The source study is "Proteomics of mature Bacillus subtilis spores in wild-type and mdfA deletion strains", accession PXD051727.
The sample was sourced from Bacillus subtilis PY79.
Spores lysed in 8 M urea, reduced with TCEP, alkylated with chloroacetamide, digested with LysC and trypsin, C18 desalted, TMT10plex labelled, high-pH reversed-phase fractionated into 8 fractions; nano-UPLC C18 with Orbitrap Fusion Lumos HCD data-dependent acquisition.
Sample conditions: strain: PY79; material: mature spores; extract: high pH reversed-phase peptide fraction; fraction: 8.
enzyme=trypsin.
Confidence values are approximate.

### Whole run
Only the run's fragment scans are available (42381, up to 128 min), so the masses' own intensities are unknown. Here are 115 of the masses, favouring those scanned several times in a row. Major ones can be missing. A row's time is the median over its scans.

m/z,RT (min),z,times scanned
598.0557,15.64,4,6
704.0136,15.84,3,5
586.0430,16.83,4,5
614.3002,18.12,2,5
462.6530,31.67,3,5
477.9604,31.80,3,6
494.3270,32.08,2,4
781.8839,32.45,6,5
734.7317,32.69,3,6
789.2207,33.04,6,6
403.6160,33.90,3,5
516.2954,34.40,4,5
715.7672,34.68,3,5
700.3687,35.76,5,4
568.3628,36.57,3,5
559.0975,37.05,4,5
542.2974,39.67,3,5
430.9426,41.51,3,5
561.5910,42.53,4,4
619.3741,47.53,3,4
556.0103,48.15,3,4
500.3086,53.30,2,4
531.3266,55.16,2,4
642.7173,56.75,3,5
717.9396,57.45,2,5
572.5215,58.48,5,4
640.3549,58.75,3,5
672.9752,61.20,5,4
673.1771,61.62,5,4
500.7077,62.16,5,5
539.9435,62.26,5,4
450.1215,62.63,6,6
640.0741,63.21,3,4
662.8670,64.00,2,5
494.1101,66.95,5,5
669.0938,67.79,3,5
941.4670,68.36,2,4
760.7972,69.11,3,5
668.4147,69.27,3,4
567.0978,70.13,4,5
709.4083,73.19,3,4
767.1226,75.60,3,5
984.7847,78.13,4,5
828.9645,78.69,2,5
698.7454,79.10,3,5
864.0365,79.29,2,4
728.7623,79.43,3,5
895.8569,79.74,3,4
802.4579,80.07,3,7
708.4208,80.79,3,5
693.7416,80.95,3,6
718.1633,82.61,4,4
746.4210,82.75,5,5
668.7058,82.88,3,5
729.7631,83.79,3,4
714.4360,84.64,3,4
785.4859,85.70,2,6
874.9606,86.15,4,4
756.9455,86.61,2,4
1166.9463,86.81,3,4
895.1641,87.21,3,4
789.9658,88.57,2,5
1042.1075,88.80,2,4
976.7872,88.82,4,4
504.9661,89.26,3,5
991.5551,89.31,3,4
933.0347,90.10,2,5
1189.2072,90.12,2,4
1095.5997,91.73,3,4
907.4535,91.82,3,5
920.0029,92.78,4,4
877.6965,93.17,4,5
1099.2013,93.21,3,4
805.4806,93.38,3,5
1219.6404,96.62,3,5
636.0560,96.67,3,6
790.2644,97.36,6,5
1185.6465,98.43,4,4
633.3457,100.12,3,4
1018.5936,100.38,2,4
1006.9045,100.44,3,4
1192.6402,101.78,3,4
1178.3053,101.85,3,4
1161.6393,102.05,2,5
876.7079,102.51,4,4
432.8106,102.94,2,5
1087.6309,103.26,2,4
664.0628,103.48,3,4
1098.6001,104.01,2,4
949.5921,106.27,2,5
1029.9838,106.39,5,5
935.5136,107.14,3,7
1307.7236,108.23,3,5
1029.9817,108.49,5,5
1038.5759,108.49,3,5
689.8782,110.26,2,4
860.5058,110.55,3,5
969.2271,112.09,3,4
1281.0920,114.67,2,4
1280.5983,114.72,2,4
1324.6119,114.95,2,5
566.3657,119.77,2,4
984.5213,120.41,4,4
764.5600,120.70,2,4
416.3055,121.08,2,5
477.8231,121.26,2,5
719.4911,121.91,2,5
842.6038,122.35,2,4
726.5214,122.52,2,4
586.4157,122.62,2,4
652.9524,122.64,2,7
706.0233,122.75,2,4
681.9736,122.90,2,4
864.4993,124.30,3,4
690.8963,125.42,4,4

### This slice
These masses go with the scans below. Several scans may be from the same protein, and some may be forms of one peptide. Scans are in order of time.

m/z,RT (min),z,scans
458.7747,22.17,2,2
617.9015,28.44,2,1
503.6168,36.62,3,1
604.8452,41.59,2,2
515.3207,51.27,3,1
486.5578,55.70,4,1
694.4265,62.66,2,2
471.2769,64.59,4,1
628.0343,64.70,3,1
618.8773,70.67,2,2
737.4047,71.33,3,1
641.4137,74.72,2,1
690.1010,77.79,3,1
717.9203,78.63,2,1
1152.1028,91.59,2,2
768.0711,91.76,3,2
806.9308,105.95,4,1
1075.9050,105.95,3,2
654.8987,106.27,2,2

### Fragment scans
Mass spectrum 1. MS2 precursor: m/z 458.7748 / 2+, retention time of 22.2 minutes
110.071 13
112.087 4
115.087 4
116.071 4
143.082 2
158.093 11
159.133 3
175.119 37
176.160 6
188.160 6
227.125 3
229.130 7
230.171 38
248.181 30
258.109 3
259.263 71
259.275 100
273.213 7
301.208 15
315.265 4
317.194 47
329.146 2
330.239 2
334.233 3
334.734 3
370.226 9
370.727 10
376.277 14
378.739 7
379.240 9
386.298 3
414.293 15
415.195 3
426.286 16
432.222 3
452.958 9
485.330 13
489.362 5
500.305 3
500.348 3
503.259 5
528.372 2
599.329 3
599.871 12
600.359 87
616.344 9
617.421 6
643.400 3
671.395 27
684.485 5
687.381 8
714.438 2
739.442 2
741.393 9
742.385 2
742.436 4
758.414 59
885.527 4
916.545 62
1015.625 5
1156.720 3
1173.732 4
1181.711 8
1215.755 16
Candidates, best first:
#1 [TMT6plex]-ALADAAR (prob. 0.99)
Source protein: Large ribosomal subunit protein uL18 (rplR, P46899)
Annotated peaks:
600.359 b4
916.545 parent
317.194 y3
230.171 cleaved tag
175.119 y1
671.395 b5
414.293 b2
301.208 b1
485.330 b3
158.093 y1-NH3
616.344 y6
273.213 a1
229.130 y2-NH3
503.259 y5
112.087 imm(R-NH3)
742.436 b6
386.298 a2
643.400 a5
432.222 y4
415.195 y4-NH3
258.109 internal ADA
714.438 a6
329.146 internal ADAA

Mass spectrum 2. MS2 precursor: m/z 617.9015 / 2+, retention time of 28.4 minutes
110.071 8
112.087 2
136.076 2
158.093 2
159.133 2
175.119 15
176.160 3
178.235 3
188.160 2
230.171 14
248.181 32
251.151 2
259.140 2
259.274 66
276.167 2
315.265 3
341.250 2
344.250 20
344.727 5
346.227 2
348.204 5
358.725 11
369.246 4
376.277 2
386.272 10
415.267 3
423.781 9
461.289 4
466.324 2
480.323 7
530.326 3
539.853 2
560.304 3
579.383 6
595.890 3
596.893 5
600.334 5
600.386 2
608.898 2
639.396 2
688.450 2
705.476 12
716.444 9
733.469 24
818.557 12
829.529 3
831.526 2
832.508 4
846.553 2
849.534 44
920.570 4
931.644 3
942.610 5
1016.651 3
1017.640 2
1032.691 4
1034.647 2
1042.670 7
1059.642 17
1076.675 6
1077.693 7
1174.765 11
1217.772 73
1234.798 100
Candidates, best first:
#1 [TMT6plex]-RPLHILTR (prob. 0.99)
Source protein: Transcriptional regulatory protein DegU (degU, P13800)
Annotated peaks:
1234.798 parent
849.534 y7
733.469 b4
175.119 y1
230.171 cleaved tag
818.557 a5
705.476 a4
358.725 b4-NH3++
386.272 b1
716.444 b4-NH3
423.781 b5++
110.071 imm(H)
1042.670 b7-H2O
480.323 b6++
579.383 b3-NH3
348.204 internal PLH
942.610 b6-NH3
461.289 internal PLHI
832.508 y7-NH3
829.529 b5-NH3
415.267 b5-NH3++
639.396 y5
276.167 y2
846.553 b5
608.898 parent-H2O++
158.093 y1-NH3
259.140 y2-NH3
831.526 y7-H2O
112.087 imm(R-NH3)

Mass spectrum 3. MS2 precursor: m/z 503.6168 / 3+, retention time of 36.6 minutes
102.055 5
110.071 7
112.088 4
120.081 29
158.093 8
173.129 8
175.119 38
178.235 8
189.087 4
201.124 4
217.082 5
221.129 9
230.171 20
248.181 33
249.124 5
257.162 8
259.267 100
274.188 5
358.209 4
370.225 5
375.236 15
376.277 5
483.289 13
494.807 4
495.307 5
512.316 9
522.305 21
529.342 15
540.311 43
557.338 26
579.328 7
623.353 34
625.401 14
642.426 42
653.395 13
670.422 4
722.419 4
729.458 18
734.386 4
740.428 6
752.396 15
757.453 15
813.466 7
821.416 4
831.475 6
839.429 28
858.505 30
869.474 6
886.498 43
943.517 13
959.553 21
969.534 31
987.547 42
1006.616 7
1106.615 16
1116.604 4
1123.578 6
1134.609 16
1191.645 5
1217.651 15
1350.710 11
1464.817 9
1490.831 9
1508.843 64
Candidates, best first:
#1 [TMT6plex]-RGGGISETFTVR (prob. 0.99)
Source protein: Large ribosomal subunit protein bL19 (rplS, O31742)
Annotated peaks:
1508.843 parent
886.498 b7
540.311 b4-NH3
987.547 b8
642.426 a5
175.119 y1
623.353 y5
969.534 b8-H2O
858.505 a7
120.081 imm(F)
839.429 y7
557.338 b4
522.305 y4
959.553 a8
230.171 cleaved tag
729.458 a6
1134.609 b9
1106.615 a9
375.236 y3
752.396 y6
757.453 b6
529.342 a4
1217.651 b10-H2O
653.395 b5-NH3
483.289 b3-NH3
221.129 internal TF-CO
173.129 internal IS-CO
257.162 y2-NH3
158.093 y1-NH3
740.428 b6-NH3
1123.578 y11
869.474 b7-NH3
249.124 internal TF
217.082 internal SE
370.225 b6-H2O++
274.188 y2
102.055 imm(E)
734.386 y6-H2O
670.422 b5
201.124 internal IS
189.087 internal SE-CO
358.209 y3-NH3
112.088 imm(R-NH3)
821.416 y7-H2O
1116.604 b9-H2O

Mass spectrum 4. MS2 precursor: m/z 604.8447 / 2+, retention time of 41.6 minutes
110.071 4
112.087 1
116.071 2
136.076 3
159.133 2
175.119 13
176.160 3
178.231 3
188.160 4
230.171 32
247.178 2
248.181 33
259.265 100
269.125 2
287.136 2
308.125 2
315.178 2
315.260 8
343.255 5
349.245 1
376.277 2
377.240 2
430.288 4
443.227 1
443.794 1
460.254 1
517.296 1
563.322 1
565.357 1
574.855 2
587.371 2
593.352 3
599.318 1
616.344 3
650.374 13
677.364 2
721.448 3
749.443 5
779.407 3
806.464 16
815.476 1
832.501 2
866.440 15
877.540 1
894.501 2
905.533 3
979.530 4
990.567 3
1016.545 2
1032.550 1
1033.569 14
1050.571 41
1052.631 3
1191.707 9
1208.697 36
Candidates, best first:
#1 [TMT6plex]-ISYGVGVER (prob. 0.99)
Source protein: Large ribosomal subunit protein bL19 (rplS, O31742)
Annotated peaks:
1208.697 parent
230.171 cleaved tag
806.464 b6
866.440 y8
650.374 b4
175.119 y1
315.260 a1
343.255 b1
749.443 b5
430.288 b2
905.533 b7
721.448 a5
136.076 imm(Y)
593.352 b3
779.407 y7
616.344 y6
287.136 y2-NH3
308.125 internal SYG
565.357 a3
460.254 y4
599.318 y6-NH3
112.087 imm(R-NH3)
877.540 a7
443.227 y4-NH3

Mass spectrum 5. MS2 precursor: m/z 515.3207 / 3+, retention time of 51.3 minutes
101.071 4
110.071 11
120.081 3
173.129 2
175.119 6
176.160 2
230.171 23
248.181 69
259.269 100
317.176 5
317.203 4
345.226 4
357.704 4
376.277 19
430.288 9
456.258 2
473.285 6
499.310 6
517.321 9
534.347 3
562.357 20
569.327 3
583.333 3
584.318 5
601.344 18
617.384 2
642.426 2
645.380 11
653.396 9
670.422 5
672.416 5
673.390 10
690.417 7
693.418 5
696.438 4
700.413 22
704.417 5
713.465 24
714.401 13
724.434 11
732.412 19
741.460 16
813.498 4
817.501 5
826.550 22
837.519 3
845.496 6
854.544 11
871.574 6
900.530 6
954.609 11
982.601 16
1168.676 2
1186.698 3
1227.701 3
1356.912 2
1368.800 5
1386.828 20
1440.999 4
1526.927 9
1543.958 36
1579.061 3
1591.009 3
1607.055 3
Candidates, best first:
#1 [TMT6plex]-RIGGGALQWK[TMT6plex] (prob. 0.99)
Source protein: UV DNA damage endonuclease (uvsE, P45864)
Annotated peaks:
1543.958 parent
713.465 a6
230.171 cleaved tag
826.550 a7
562.357 y2
376.277 y1
982.601 b8
741.460 b6
854.544 b7
724.434 b6-NH3
954.609 a8
673.390 y3-NH3
653.396 b5-NH3
690.417 y3
670.422 b5
101.071 imm(Q)
837.519 b7-NH3
1168.676 b9
642.426 a5

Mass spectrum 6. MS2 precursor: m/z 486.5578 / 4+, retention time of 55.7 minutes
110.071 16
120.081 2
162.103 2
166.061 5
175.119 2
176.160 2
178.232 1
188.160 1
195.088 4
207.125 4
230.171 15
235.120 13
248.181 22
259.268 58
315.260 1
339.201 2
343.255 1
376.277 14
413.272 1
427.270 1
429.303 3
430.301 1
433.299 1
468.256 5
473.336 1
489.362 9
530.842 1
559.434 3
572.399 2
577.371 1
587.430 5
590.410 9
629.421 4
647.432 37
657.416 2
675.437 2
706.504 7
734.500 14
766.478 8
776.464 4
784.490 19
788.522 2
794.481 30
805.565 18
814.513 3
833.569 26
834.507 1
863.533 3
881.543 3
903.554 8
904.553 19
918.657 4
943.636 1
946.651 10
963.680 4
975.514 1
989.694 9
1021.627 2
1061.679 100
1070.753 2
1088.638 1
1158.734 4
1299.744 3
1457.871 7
Candidates, best first:
#1 [TMT6plex]-K[TMT6plex]FVIDPHGTLK[TMT6plex] selected as M+1 (prob. 0.99)
Source protein: Glutathione-independent formaldehyde dehydrogenase (yycR, Q45604)
Annotated peaks:
1061.679 b5
647.432 y4
833.569 b3
784.490 y5
110.071 imm(H)
230.171 cleaved tag
734.500 b2
376.277 y1
235.120 internal PH
946.651 b4
489.362 y2
590.410 y3
766.478 y5-H2O
706.504 a2
587.430 b1
918.657 a4
195.088 internal HG
207.125 internal PH-CO
1158.734 b6
629.421 y4-H2O
559.434 a1
863.533 y6-H2O
881.543 y6
572.399 y3-H2O
120.081 imm(F)

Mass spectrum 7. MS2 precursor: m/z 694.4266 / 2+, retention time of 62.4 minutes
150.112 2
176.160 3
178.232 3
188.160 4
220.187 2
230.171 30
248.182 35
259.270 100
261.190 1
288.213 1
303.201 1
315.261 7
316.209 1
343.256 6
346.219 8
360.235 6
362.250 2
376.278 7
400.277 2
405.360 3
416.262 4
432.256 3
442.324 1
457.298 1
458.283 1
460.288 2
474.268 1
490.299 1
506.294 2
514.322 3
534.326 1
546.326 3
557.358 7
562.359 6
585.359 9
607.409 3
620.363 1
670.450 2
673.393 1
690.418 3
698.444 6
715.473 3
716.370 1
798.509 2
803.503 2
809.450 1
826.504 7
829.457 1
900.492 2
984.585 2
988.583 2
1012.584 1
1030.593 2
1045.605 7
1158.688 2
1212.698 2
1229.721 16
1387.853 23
Relative to scan 5, this peptide measures about 156.10 Da lighter. Shared peaks include that scan's y1, y2 and y3. Moved by the same mass: scan 5's b5 to 514.322 (b4 here), b6 to 585.359 (b5 here), b7 to 698.444 (b6 here), b8 to 826.504 (b7 here), b9 to 1012.584 (b8 here).
Candidates, best first:
#1 [TMT6plex]-IGGGALQWK[TMT6plex] (prob. 0.99)
Source protein: UV DNA damage endonuclease (uvsE, P45864)
Annotated peaks:
230.171 cleaved tag
1387.853 parent
585.359 b5
1045.605 y8
376.278 y1
826.504 b7
315.261 a1
562.359 y2
343.256 b1
698.444 b6
690.418 y3
514.322 b4
798.509 a7
670.450 a6
400.277 b2
803.503 y4
988.583 y7
984.585 a8
673.393 y3-NH3
1012.584 b8
457.298 b3

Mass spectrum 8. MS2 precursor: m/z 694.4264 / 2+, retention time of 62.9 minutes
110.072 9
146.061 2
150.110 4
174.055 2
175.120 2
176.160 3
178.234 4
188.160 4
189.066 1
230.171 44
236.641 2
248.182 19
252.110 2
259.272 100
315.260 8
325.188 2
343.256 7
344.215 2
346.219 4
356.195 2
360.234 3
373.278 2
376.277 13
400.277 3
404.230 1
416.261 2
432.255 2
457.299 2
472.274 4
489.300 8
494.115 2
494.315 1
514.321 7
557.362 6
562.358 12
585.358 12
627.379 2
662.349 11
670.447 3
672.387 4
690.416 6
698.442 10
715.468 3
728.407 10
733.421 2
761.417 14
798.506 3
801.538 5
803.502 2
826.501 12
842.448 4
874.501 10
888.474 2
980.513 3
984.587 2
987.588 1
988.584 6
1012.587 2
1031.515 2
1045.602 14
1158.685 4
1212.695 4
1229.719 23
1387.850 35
The same precursor as scan 7. Shared peaks include scan 7's b7, b8, y1, y2, y3, y4, y7 and y8.
Candidates, best first:
#1 [TMT6plex]-IGGGALQWK[TMT6plex] (prob. 0.99)
Source protein: UV DNA damage endonuclease (uvsE, P45864)
Annotated peaks:
230.171 cleaved tag
1387.850 parent
1045.602 y8
376.277 y1
562.358 y2
826.501 b7
585.358 b5
698.442 b6
315.260 a1
343.256 b1
514.321 b4
988.584 y7
557.362 a5
690.416 y3
798.506 a7
670.447 a6
400.277 b2
803.502 y4
457.299 b3
1012.587 b8
984.587 a8

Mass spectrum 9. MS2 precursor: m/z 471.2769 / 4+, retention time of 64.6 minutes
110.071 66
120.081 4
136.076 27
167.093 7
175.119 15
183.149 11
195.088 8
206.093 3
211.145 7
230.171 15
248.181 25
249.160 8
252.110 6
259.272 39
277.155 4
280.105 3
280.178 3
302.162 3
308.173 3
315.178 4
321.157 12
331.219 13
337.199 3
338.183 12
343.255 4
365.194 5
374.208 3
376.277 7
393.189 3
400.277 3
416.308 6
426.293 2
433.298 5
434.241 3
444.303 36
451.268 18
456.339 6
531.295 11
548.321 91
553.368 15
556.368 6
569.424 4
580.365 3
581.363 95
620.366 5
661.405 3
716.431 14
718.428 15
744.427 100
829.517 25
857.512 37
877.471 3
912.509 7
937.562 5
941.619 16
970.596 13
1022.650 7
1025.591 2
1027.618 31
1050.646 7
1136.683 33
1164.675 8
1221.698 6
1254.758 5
Candidates, best first:
#1 [TMT6plex]-TLHYIIGHGIPLYR (prob. 0.99)
Source protein: UV DNA damage endonuclease (uvsE, P45864)
Annotated peaks:
744.427 b4
581.363 b3
548.321 y4
110.071 imm(H)
857.512 b5
444.303 b2
1136.683 a8
1027.618 b7
136.076 imm(Y)
829.517 a5
451.268 y3
553.368 a3
230.171 cleaved tag
175.119 y1
718.428 y6
716.431 a4
331.219 b1
970.596 b6
338.183 y2
321.157 y2-NH3
531.295 y4-NH3
183.149 internal IP-CO
249.160 internal YI-CO
1164.675 b8
195.088 internal GH
211.145 internal IP
167.093 internal GH-CO
912.509 y8
1221.698 b9
252.110 internal GHG
416.308 a2
365.194 internal IGHG
277.155 internal YI
434.241 y3-NH3
374.208 internal PLY
308.173 internal IGH
661.405 y5
426.293 b2-H2O
1025.591 y9

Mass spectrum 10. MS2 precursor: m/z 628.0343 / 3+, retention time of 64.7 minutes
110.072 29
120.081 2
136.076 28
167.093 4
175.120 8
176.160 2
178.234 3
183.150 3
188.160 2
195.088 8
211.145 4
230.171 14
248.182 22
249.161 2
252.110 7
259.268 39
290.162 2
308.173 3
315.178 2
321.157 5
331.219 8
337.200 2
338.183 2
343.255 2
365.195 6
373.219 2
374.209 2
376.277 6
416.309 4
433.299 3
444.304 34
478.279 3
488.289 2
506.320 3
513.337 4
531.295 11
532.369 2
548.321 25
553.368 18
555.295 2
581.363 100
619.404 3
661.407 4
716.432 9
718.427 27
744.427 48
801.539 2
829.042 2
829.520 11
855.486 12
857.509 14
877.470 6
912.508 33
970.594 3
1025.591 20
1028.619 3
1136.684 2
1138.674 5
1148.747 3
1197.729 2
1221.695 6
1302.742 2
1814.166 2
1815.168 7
Same neutral mass as scan 9, in a different charge state and at about the same time. Recurring here: scan 9's b9, y1, y2, y4, y5, y6, y8 and y9.
Candidates, best first:
#1 [TMT6plex]-TLHYIIGHGIPLYR (prob. 0.99)
Source protein: UV DNA damage endonuclease (uvsE, P45864)
Annotated peaks:
581.363 b3
744.427 b4
444.304 b2
912.508 y8
110.072 imm(H)
136.076 imm(Y)
718.427 y6
548.321 y4
1025.591 y9
553.368 a3
230.171 cleaved tag
857.509 b5
855.486 y7
829.520 a5
531.295 y4-NH3
716.432 a4
195.088 internal GH
175.120 y1
331.219 b1
252.110 internal GHG
1221.695 b9
365.195 internal IGHG
321.157 y2-NH3
1138.674 y10
211.145 internal IP
661.407 y5
416.309 a2
167.093 internal GH-CO
970.594 b6
183.150 internal IP-CO
308.173 internal IGH
374.209 internal PLY
338.183 y2

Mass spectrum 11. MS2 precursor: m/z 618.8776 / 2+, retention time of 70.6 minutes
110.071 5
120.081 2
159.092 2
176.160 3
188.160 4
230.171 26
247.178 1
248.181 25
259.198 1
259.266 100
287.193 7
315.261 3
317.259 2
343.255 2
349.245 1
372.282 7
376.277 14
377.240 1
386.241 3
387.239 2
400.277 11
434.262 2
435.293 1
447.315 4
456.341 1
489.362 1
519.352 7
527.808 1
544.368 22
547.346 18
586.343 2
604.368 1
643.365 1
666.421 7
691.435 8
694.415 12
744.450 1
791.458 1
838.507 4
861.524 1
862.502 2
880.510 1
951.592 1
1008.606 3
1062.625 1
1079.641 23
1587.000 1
Candidates, best first:
#1 [TMT6plex]-FGLGWAK[TMT6plex] (prob. 0.90)
Source protein: Glutathione-independent formaldehyde dehydrogenase (yycR, Q45604)
Annotated peaks:
230.171 cleaved tag
547.346 b3
376.277 y1
519.352 a3
447.315 y2
120.081 imm(F)
434.262 b2
159.092 imm(W)
604.368 b4
377.240 b1
349.245 a1

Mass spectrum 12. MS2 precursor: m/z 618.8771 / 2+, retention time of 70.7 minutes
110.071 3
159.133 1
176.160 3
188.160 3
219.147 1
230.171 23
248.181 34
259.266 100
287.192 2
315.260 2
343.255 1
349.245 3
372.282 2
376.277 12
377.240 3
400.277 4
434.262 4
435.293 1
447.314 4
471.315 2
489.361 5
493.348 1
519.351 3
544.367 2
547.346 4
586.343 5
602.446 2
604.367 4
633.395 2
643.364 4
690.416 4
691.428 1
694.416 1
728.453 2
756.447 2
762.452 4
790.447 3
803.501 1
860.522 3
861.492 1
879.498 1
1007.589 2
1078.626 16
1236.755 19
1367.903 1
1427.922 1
Same precursor as scan 11 and at about the same time. The peaks in common include scan 11's b1, b2, b3, b4, y1 and y2.
Candidates, best first:
#1 [TMT6plex]-FGLGWAK[TMT6plex] (prob. 0.99)
Source protein: Glutathione-independent formaldehyde dehydrogenase (yycR, Q45604)
Annotated peaks:
230.171 cleaved tag
1236.755 parent
376.277 y1
547.346 b3
447.314 y2
604.367 b4
690.416 y4
434.262 b2
762.452 a5
860.522 y6
519.351 a3
790.447 b5
377.240 b1
349.245 a1
633.395 y3
861.492 b6
803.501 y5

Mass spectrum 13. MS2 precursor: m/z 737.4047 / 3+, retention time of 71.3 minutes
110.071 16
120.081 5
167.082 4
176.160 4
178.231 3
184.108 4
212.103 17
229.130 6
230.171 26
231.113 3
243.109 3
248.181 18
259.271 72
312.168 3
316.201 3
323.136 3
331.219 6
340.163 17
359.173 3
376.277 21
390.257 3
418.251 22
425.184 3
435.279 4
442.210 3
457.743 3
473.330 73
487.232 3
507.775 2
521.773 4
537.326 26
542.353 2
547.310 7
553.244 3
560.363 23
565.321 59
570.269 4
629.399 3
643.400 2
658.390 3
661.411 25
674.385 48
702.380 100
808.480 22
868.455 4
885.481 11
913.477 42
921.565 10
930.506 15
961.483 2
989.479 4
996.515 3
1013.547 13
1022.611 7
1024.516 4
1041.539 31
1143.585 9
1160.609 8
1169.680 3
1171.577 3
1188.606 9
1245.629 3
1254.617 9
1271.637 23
Candidates, best first:
#1 [TMT6plex]-TSFHPNQFTLFTSPK[TMT6plex] (prob. 0.99)
Source protein: UV DNA damage endonuclease (uvsE, P45864)
Annotated peaks:
702.380 b4
473.330 y2
565.321 b3
674.385 a4
913.477 b6
1041.539 b7
537.326 a3
230.171 cleaved tag
661.411 y4
1271.637 b9-H2O
560.363 y3
808.480 y5
418.251 b2
376.277 y1
340.163 internal PNQ
212.103 internal PN
110.071 imm(H)
1013.547 a7
885.481 a6
921.565 y6
1188.606 b8
1160.609 a8
1022.611 y7
547.310 b3-H2O
331.219 b1
120.081 imm(F)
184.108 internal PN-CO
1024.516 b7-NH3
1169.680 y8
243.109 internal NQ
487.232 internal PNQF
390.257 a2
1171.577 b8-NH3
542.353 y3-H2O
643.400 y4-H2O

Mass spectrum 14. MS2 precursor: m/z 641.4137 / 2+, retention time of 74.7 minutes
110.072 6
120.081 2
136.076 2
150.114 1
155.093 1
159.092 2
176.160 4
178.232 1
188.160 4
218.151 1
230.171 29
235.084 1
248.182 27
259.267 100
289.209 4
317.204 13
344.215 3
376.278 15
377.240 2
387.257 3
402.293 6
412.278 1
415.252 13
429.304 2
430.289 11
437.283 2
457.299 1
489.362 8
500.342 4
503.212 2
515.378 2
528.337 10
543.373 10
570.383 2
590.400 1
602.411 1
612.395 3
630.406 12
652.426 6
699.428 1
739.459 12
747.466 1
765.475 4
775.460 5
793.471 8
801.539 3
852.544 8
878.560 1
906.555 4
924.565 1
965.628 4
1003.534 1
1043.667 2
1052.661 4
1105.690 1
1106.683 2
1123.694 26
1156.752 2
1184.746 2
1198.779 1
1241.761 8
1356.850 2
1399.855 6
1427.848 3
Candidates, best first:
#1 [TMT6plex]-SILSYIK[TMT6plex] (prob. 0.99)
Source protein: Uncharacterized HTH-type transcriptional regulator YhgD (yhgD, P32398)
Annotated peaks:
230.171 cleaved tag
376.278 y1
317.204 b1
630.406 b4
739.459 y4
430.289 b2
543.373 b3
793.471 b5
852.544 y5
489.362 y2
652.426 y3
402.293 a2
775.460 b5-H2O
906.555 b6
765.475 a5
289.209 a1
965.628 y6
612.395 b4-H2O
136.076 imm(Y)
515.378 a3
412.278 b2-H2O
878.560 a6
602.411 a4

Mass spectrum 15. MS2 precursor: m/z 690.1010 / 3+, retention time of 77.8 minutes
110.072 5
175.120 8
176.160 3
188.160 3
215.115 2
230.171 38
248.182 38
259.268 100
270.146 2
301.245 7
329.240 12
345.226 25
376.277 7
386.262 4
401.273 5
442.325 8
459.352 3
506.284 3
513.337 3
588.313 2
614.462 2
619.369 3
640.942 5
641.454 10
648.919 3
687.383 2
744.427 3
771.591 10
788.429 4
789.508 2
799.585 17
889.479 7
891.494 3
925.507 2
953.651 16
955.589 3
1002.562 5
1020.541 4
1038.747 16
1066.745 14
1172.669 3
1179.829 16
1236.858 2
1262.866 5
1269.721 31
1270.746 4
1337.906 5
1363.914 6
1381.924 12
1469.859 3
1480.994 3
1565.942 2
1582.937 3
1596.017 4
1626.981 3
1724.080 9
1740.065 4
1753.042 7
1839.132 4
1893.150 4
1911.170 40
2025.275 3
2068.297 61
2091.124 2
Candidates, best first:
#1 [TMT6plex]-VLK[TMT6plex]PGLLTTVQDIGR (prob. 0.99)
Source protein: 5-oxoprolinase subunit C (pxpC, Q7WY77)
Annotated peaks:
2068.297 parent
230.171 cleaved tag
1269.721 y12
345.226 y3
799.585 b3
953.651 b5
1179.829 b7
1038.747 a6
1066.745 b6
1381.924 b9
329.240 b1
771.591 a3
1724.080 b12
175.120 y1
442.325 b2
301.245 a1
889.479 y8
1363.914 b9-H2O
1002.562 y9
1262.866 b8-H2O
640.942 b8++
788.429 y7
1740.065 y14
1626.981 y13
1480.994 b10
1172.669 y11
687.383 y6
215.115 y2-NH3
588.313 y5

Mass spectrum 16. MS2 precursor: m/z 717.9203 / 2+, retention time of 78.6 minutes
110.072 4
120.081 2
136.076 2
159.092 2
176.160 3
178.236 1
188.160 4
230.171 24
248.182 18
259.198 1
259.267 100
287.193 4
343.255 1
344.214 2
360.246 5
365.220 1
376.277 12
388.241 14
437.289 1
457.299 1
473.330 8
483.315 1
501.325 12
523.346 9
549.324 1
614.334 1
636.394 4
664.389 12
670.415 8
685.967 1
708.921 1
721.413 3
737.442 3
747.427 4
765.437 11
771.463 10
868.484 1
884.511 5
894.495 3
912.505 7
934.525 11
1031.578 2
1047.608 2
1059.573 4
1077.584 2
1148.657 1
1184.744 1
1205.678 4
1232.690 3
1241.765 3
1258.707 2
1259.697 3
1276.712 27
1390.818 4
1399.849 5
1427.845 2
Candidates, best first:
#1 [TMT6plex]-GTIYTFFK[TMT6plex] (prob. 0.99)
Source protein: Uncharacterized HTH-type transcriptional regulator YhgD (yhgD, P32398)
Annotated peaks:
230.171 cleaved tag
388.241 b2
664.389 b4
501.325 b3
376.277 y1
934.525 y5
765.437 b5
771.463 y4
523.346 y2
473.330 a3
670.415 y3
912.505 b6
884.511 a6
360.246 a2
636.394 a4
1059.573 b7
287.193 b1
747.427 b5-H2O
894.495 b6-H2O
737.442 a5
1031.578 a7
120.081 imm(F)
1047.608 y6
136.076 imm(Y)
259.198 a1
1148.657 y7
708.921 parent-H2O++
483.315 b3-H2O

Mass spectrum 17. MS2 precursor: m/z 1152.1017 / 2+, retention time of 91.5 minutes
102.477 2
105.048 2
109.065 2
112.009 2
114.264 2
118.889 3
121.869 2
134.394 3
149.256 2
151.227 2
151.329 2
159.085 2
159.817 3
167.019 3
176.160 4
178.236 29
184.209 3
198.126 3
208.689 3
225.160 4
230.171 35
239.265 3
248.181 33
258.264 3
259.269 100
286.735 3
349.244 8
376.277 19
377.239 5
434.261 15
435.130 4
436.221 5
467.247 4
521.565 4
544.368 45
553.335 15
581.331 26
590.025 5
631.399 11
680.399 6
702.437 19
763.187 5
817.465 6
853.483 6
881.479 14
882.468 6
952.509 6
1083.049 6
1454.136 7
Candidates, best first:
#1 [TMT6plex]-FGFVSNAM[Oxidation]SLWDASPAK[TMT6plex] selected as M+1 (prob. 0.90)
#2 [TMT6plex]-FGFVSNAMSLW[Oxidation]DASPAK[TMT6plex] selected as M+1 (prob. 0.10)
Too few site-determining ions to place the modification firmly.
Source protein: UV DNA damage endonuclease (uvsE, P45864)
Annotated peaks, assuming the first:
544.368 y3
230.171 cleaved tag
581.331 b3
376.277 y1
702.437 y5
434.261 b2
553.335 a3
881.479 b6
631.399 y4
349.244 a1
853.483 a6
952.509 b7
680.399 b4
817.465 y6
377.239 b1

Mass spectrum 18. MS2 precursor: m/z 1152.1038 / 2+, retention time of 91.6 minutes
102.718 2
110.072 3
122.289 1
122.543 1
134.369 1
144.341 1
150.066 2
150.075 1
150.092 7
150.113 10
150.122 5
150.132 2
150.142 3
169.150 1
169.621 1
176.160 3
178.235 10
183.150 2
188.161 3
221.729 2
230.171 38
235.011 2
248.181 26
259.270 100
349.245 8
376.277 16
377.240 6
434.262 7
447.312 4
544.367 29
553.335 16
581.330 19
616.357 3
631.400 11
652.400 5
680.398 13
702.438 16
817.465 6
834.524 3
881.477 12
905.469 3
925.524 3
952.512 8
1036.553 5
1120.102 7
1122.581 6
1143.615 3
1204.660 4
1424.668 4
Candidates, best first:
#1 [TMT6plex]-FGFVSNAM[Oxidation]SLWDASPAK[TMT6plex] selected as M+1 (prob. 0.90)
#2 [TMT6plex]-FGFVSNAMSLW[Oxidation]DASPAK[TMT6plex] selected as M+1 (prob. 0.10)
Too few site-determining ions to place the modification firmly.
Source protein: UV DNA damage endonuclease (uvsE, P45864)
Annotated peaks, assuming the first:
230.171 cleaved tag
544.367 y3
581.330 b3
553.335 a3
702.438 y5
376.277 y1
680.398 b4
881.477 b6
631.400 y4
349.245 a1
952.512 b7
434.262 b2
377.240 b1
1122.581 b9-CH4SO
817.465 y6
652.400 a4
447.312 y2

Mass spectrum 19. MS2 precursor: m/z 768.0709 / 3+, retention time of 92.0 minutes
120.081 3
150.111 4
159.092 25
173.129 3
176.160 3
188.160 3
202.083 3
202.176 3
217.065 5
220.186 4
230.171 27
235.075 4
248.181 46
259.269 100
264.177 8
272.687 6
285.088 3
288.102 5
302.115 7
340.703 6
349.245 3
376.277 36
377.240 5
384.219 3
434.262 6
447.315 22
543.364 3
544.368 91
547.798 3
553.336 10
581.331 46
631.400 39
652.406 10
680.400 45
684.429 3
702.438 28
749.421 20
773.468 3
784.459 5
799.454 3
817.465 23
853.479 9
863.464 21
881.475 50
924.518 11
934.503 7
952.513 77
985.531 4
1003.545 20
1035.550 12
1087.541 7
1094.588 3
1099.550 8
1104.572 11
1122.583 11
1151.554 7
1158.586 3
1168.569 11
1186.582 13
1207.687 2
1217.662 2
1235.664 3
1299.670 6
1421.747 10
Candidates, best first:
#1 [TMT6plex]-FGFVSNAM[Oxidation]SLWDASPAK[TMT6plex] (prob. 0.99)
Source protein: UV DNA damage endonuclease (uvsE, P45864)
Annotated peaks:
544.368 y3
952.513 b7
881.475 b6
581.331 b3
680.400 b4
631.400 y4
376.277 y1
702.438 y5
230.171 cleaved tag
159.092 imm(W)
817.465 y6
447.315 y2
863.464 b6-H2O
1003.545 y7
749.421 b5-H2O
1186.582 b9
1035.550 b8-CH4SO
1168.569 b9-H2O
1122.583 b9-CH4SO
924.518 a7
1421.747 y11
652.406 a4
553.336 a3
853.479 a6
1099.550 b8
264.177 y3-NH3++
302.115 internal WD
934.503 b7-H2O
1299.670 b10
434.262 b2
272.687 y3++
377.240 b1
217.065 internal M[Oxidation]S-H2O
235.075 internal M[Oxidation]S
985.531 y7-H2O
799.454 y6-H2O
1235.664 b10-CH4SO
120.081 imm(F)
202.083 internal SN
684.429 y5-H2O
1158.586 a9
349.245 a1

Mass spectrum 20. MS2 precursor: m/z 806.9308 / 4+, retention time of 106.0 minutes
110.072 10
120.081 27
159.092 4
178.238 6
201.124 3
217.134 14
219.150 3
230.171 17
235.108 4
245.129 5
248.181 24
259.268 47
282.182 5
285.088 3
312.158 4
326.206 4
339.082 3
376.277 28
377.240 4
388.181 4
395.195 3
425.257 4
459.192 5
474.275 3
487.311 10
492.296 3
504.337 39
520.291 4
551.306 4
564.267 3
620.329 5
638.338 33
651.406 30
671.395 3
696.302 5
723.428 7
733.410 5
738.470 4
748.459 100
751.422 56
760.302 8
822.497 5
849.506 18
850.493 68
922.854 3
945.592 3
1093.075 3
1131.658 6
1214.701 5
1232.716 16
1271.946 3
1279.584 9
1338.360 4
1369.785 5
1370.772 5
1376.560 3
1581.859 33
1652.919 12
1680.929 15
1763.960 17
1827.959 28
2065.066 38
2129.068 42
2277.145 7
Candidates, best first:
#1 [TMT6plex]-FSSSIVPLATHPDVM[Oxidation]WDFVTPFQK[TMT6plex] selected as M+1 (prob. 0.95)
#2 [TMT6plex]-FSSSIVPLATHPDVMW[Oxidation]DFVTPFQK[TMT6plex] selected as M+1 (prob. 0.05)
Too few site-determining ions to place the modification firmly.
Source protein: UV DNA damage endonuclease (uvsE, P45864)
Annotated peaks, assuming the first:
748.459 y4
850.493 b6
751.422 b5
2129.068 b17
504.337 y2
2065.066 b17-CH4SO
1581.859 b13
638.338 b4
651.406 y3
376.277 y1
1827.959 b15
120.081 imm(F)
849.506 y5
230.171 cleaved tag
1763.960 b15-CH4SO
1232.716 b10
1680.929 b14
217.134 internal PF-CO
1652.919 a14
110.072 imm(H)
487.311 y2-NH3
760.302 internal PDVM[Oxidation]WD
723.428 a5
1131.658 b9
620.329 b4-H2O
733.410 b5-H2O
822.497 a6
1214.701 b10-H2O
1369.785 b11
245.129 internal PF
282.182 internal PLA
459.192 internal PDVM[Oxidation]
520.291 internal PLATH
551.306 b3
159.092 imm(W)
377.240 b1
425.257 y5++
326.206 y3++
312.158 internal PDV
201.124 internal SI

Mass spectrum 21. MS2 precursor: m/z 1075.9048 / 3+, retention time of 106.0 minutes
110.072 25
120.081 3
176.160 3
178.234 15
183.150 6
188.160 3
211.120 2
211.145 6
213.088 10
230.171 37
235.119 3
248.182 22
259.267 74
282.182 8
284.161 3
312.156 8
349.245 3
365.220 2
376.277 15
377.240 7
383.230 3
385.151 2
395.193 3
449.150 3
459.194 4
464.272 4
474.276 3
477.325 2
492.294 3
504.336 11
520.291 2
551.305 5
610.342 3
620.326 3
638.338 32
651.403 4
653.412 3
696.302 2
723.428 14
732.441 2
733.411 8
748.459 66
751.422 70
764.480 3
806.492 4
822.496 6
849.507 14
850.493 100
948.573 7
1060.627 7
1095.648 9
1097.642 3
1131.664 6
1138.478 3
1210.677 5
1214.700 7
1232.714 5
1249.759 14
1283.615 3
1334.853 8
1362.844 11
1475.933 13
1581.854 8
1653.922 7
Candidates, best first:
#1 [TMT6plex]-FSSSIVPLATHPDVM[Oxidation]WDFVTPFQK[TMT6plex] selected as M+2 (prob. 0.85)
#2 [TMT6plex]-FSSSIVPLATHPDVMW[Oxidation]DFVTPFQK[TMT6plex] selected as M+2 (prob. 0.10)
Too few site-determining ions to place the modification firmly.
Source protein: UV DNA damage endonuclease (uvsE, P45864)
Annotated peaks, assuming the first:
850.493 b6
751.422 b5
748.459 y4
230.171 cleaved tag
638.338 b4
110.072 imm(H)
376.277 y1
849.507 y5
723.428 a5
504.336 y2
213.088 internal PD
1095.648 y7
282.182 internal PLA
1581.854 b13
733.411 b5-H2O
312.156 internal PDV
948.573 y6
1060.627 b8
377.240 b1
1214.700 b10-H2O
1131.664 b9
211.145 internal PL
822.496 a6
183.150 internal PL-CO
551.305 b3
1210.677 y8
1232.714 b10
459.194 internal PDVM[Oxidation]
464.272 b2
651.403 y3
235.119 internal HP
383.230 internal PLAT
349.245 a1
610.342 a4
620.326 b4-H2O
449.150 internal M[Oxidation]WD
120.081 imm(F)
520.291 internal PLATH

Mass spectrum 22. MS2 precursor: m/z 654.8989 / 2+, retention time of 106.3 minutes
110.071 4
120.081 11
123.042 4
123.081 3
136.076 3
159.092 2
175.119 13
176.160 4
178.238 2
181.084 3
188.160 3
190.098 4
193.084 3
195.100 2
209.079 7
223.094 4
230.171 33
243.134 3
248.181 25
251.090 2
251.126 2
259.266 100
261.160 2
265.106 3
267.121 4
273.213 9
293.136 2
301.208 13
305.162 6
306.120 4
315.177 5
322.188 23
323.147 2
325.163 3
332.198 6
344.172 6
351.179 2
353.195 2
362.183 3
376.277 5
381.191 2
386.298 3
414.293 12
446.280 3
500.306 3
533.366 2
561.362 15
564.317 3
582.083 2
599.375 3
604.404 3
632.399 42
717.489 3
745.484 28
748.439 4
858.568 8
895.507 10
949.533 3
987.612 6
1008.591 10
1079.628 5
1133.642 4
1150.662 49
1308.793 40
Candidates, best first:
#1 [TMT6plex]-ALFAILEFR (prob. 0.99)
Source protein: Uncharacterized HTH-type transcriptional regulator YhgD (yhgD, P32398)
Annotated peaks:
632.399 b4
1308.793 parent
230.171 cleaved tag
745.484 b5
322.188 y2
561.362 b3
301.208 b1
175.119 y1
414.293 b2
120.081 imm(F)
1008.591 y8
895.507 y7
273.213 a1
858.568 b6
305.162 y2-NH3
987.612 b7
332.198 internal LFA
748.439 y6
386.298 a2
717.489 a5
564.317 y4
604.404 a4
533.366 a3

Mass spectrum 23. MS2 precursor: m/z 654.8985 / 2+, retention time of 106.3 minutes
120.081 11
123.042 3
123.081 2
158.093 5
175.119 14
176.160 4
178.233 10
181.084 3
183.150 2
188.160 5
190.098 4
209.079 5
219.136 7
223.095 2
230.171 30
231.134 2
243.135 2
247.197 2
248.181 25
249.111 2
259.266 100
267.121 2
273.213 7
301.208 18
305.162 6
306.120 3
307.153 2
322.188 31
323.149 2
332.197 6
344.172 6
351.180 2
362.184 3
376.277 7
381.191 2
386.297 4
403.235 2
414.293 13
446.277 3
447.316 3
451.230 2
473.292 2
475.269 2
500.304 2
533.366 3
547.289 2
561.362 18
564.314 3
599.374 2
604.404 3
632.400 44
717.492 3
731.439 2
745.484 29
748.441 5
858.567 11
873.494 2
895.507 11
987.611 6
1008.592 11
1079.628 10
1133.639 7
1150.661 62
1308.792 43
The same precursor as scan 22 and at about the same time. Shared peaks include scan 22's b6, b7, y1, y2, y4, y6, y7 and y8.
Candidates, best first:
#1 [TMT6plex]-ALFAILEFR (prob. 0.99)
Source protein: Uncharacterized HTH-type transcriptional regulator YhgD (yhgD, P32398)
Annotated peaks:
632.400 b4
1308.792 parent
322.188 y2
230.171 cleaved tag
745.484 b5
561.362 b3
301.208 b1
175.119 y1
414.293 b2
1008.592 y8
858.567 b6
120.081 imm(F)
895.507 y7
273.213 a1
305.162 y2-NH3
987.611 b7
332.197 internal LFA
158.093 y1-NH3
748.441 y6
386.297 a2
604.404 a4
564.314 y4
717.492 a5
533.366 a3
451.230 y3
547.289 y4-NH3

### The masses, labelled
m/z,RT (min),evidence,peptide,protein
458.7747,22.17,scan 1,[TMT6plex]-ALADAAR,rplR
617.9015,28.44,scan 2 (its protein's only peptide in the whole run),[TMT6plex]-RPLHILTR,degU (rests on one peptide)
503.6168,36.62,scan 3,[TMT6plex]-RGGGISETFTVR,rplS
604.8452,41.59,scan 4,[TMT6plex]-ISYGVGVER,rplS
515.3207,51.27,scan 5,[TMT6plex]-RIGGGALQWK[TMT6plex],uvsE
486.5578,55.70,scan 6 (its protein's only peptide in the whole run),[TMT6plex]-K[TMT6plex]FVIDPHGTLK[TMT6plex] selected as M+1,yycR (rests on one peptide)
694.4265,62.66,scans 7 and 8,[TMT6plex]-IGGGALQWK[TMT6plex],uvsE
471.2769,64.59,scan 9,[TMT6plex]-TLHYIIGHGIPLYR,uvsE
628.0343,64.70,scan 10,[TMT6plex]-TLHYIIGHGIPLYR,uvsE
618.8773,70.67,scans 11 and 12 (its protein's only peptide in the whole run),[TMT6plex]-FGLGWAK[TMT6plex],yycR (rests on one peptide)
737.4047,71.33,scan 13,[TMT6plex]-TSFHPNQFTLFTSPK[TMT6plex],uvsE
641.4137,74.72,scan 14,[TMT6plex]-SILSYIK[TMT6plex],yhgD
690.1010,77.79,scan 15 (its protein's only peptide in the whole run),[TMT6plex]-VLK[TMT6plex]PGLLTTVQDIGR,pxpC (rests on one peptide)
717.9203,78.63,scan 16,[TMT6plex]-GTIYTFFK[TMT6plex],yhgD
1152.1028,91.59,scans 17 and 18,[TMT6plex]-FGFVSNAM[Oxidation]SLWDASPAK[TMT6plex] selected as M+1 (site uncertain),uvsE
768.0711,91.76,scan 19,[TMT6plex]-FGFVSNAM[Oxidation]SLWDASPAK[TMT6plex],uvsE
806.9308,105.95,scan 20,[TMT6plex]-FSSSIVPLATHPDVM[Oxidation]WDFVTPFQK[TMT6plex] selected as M+1 (site uncertain),uvsE
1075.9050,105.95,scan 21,[TMT6plex]-FSSSIVPLATHPDVM[Oxidation]WDFVTPFQK[TMT6plex] selected as M+2 (site uncertain),uvsE
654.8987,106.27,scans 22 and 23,[TMT6plex]-ALFAILEFR,yhgD

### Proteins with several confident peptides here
- Scans 3 and 4: 2 peptides of Large ribosomal subunit protein bL19 (rplS, O31742). These scans cover residues 51-62 and 64-72 of its 115 residues.
- Scans 5, 7, 8, 9, 10, 13, 17, 18, 19, 20 and 21: 6 peptides of UV DNA damage endonuclease (uvsE, P45864). These scans cover residues 5-21, 54-91, 107-121 and 310-319 of its 320 residues.
- Scans 6, 11 and 12: 2 peptides of Glutathione-independent formaldehyde dehydrogenase (yycR, Q45604). These scans cover residues 335-341 and 398-408 of its 408 residues.
- Scans 14, 16, 22 and 23: 3 peptides of Uncharacterized HTH-type transcriptional regulator YhgD (yhgD, P32398). These scans cover residues 39-46, 84-92 and 123-129 of its 191 residues.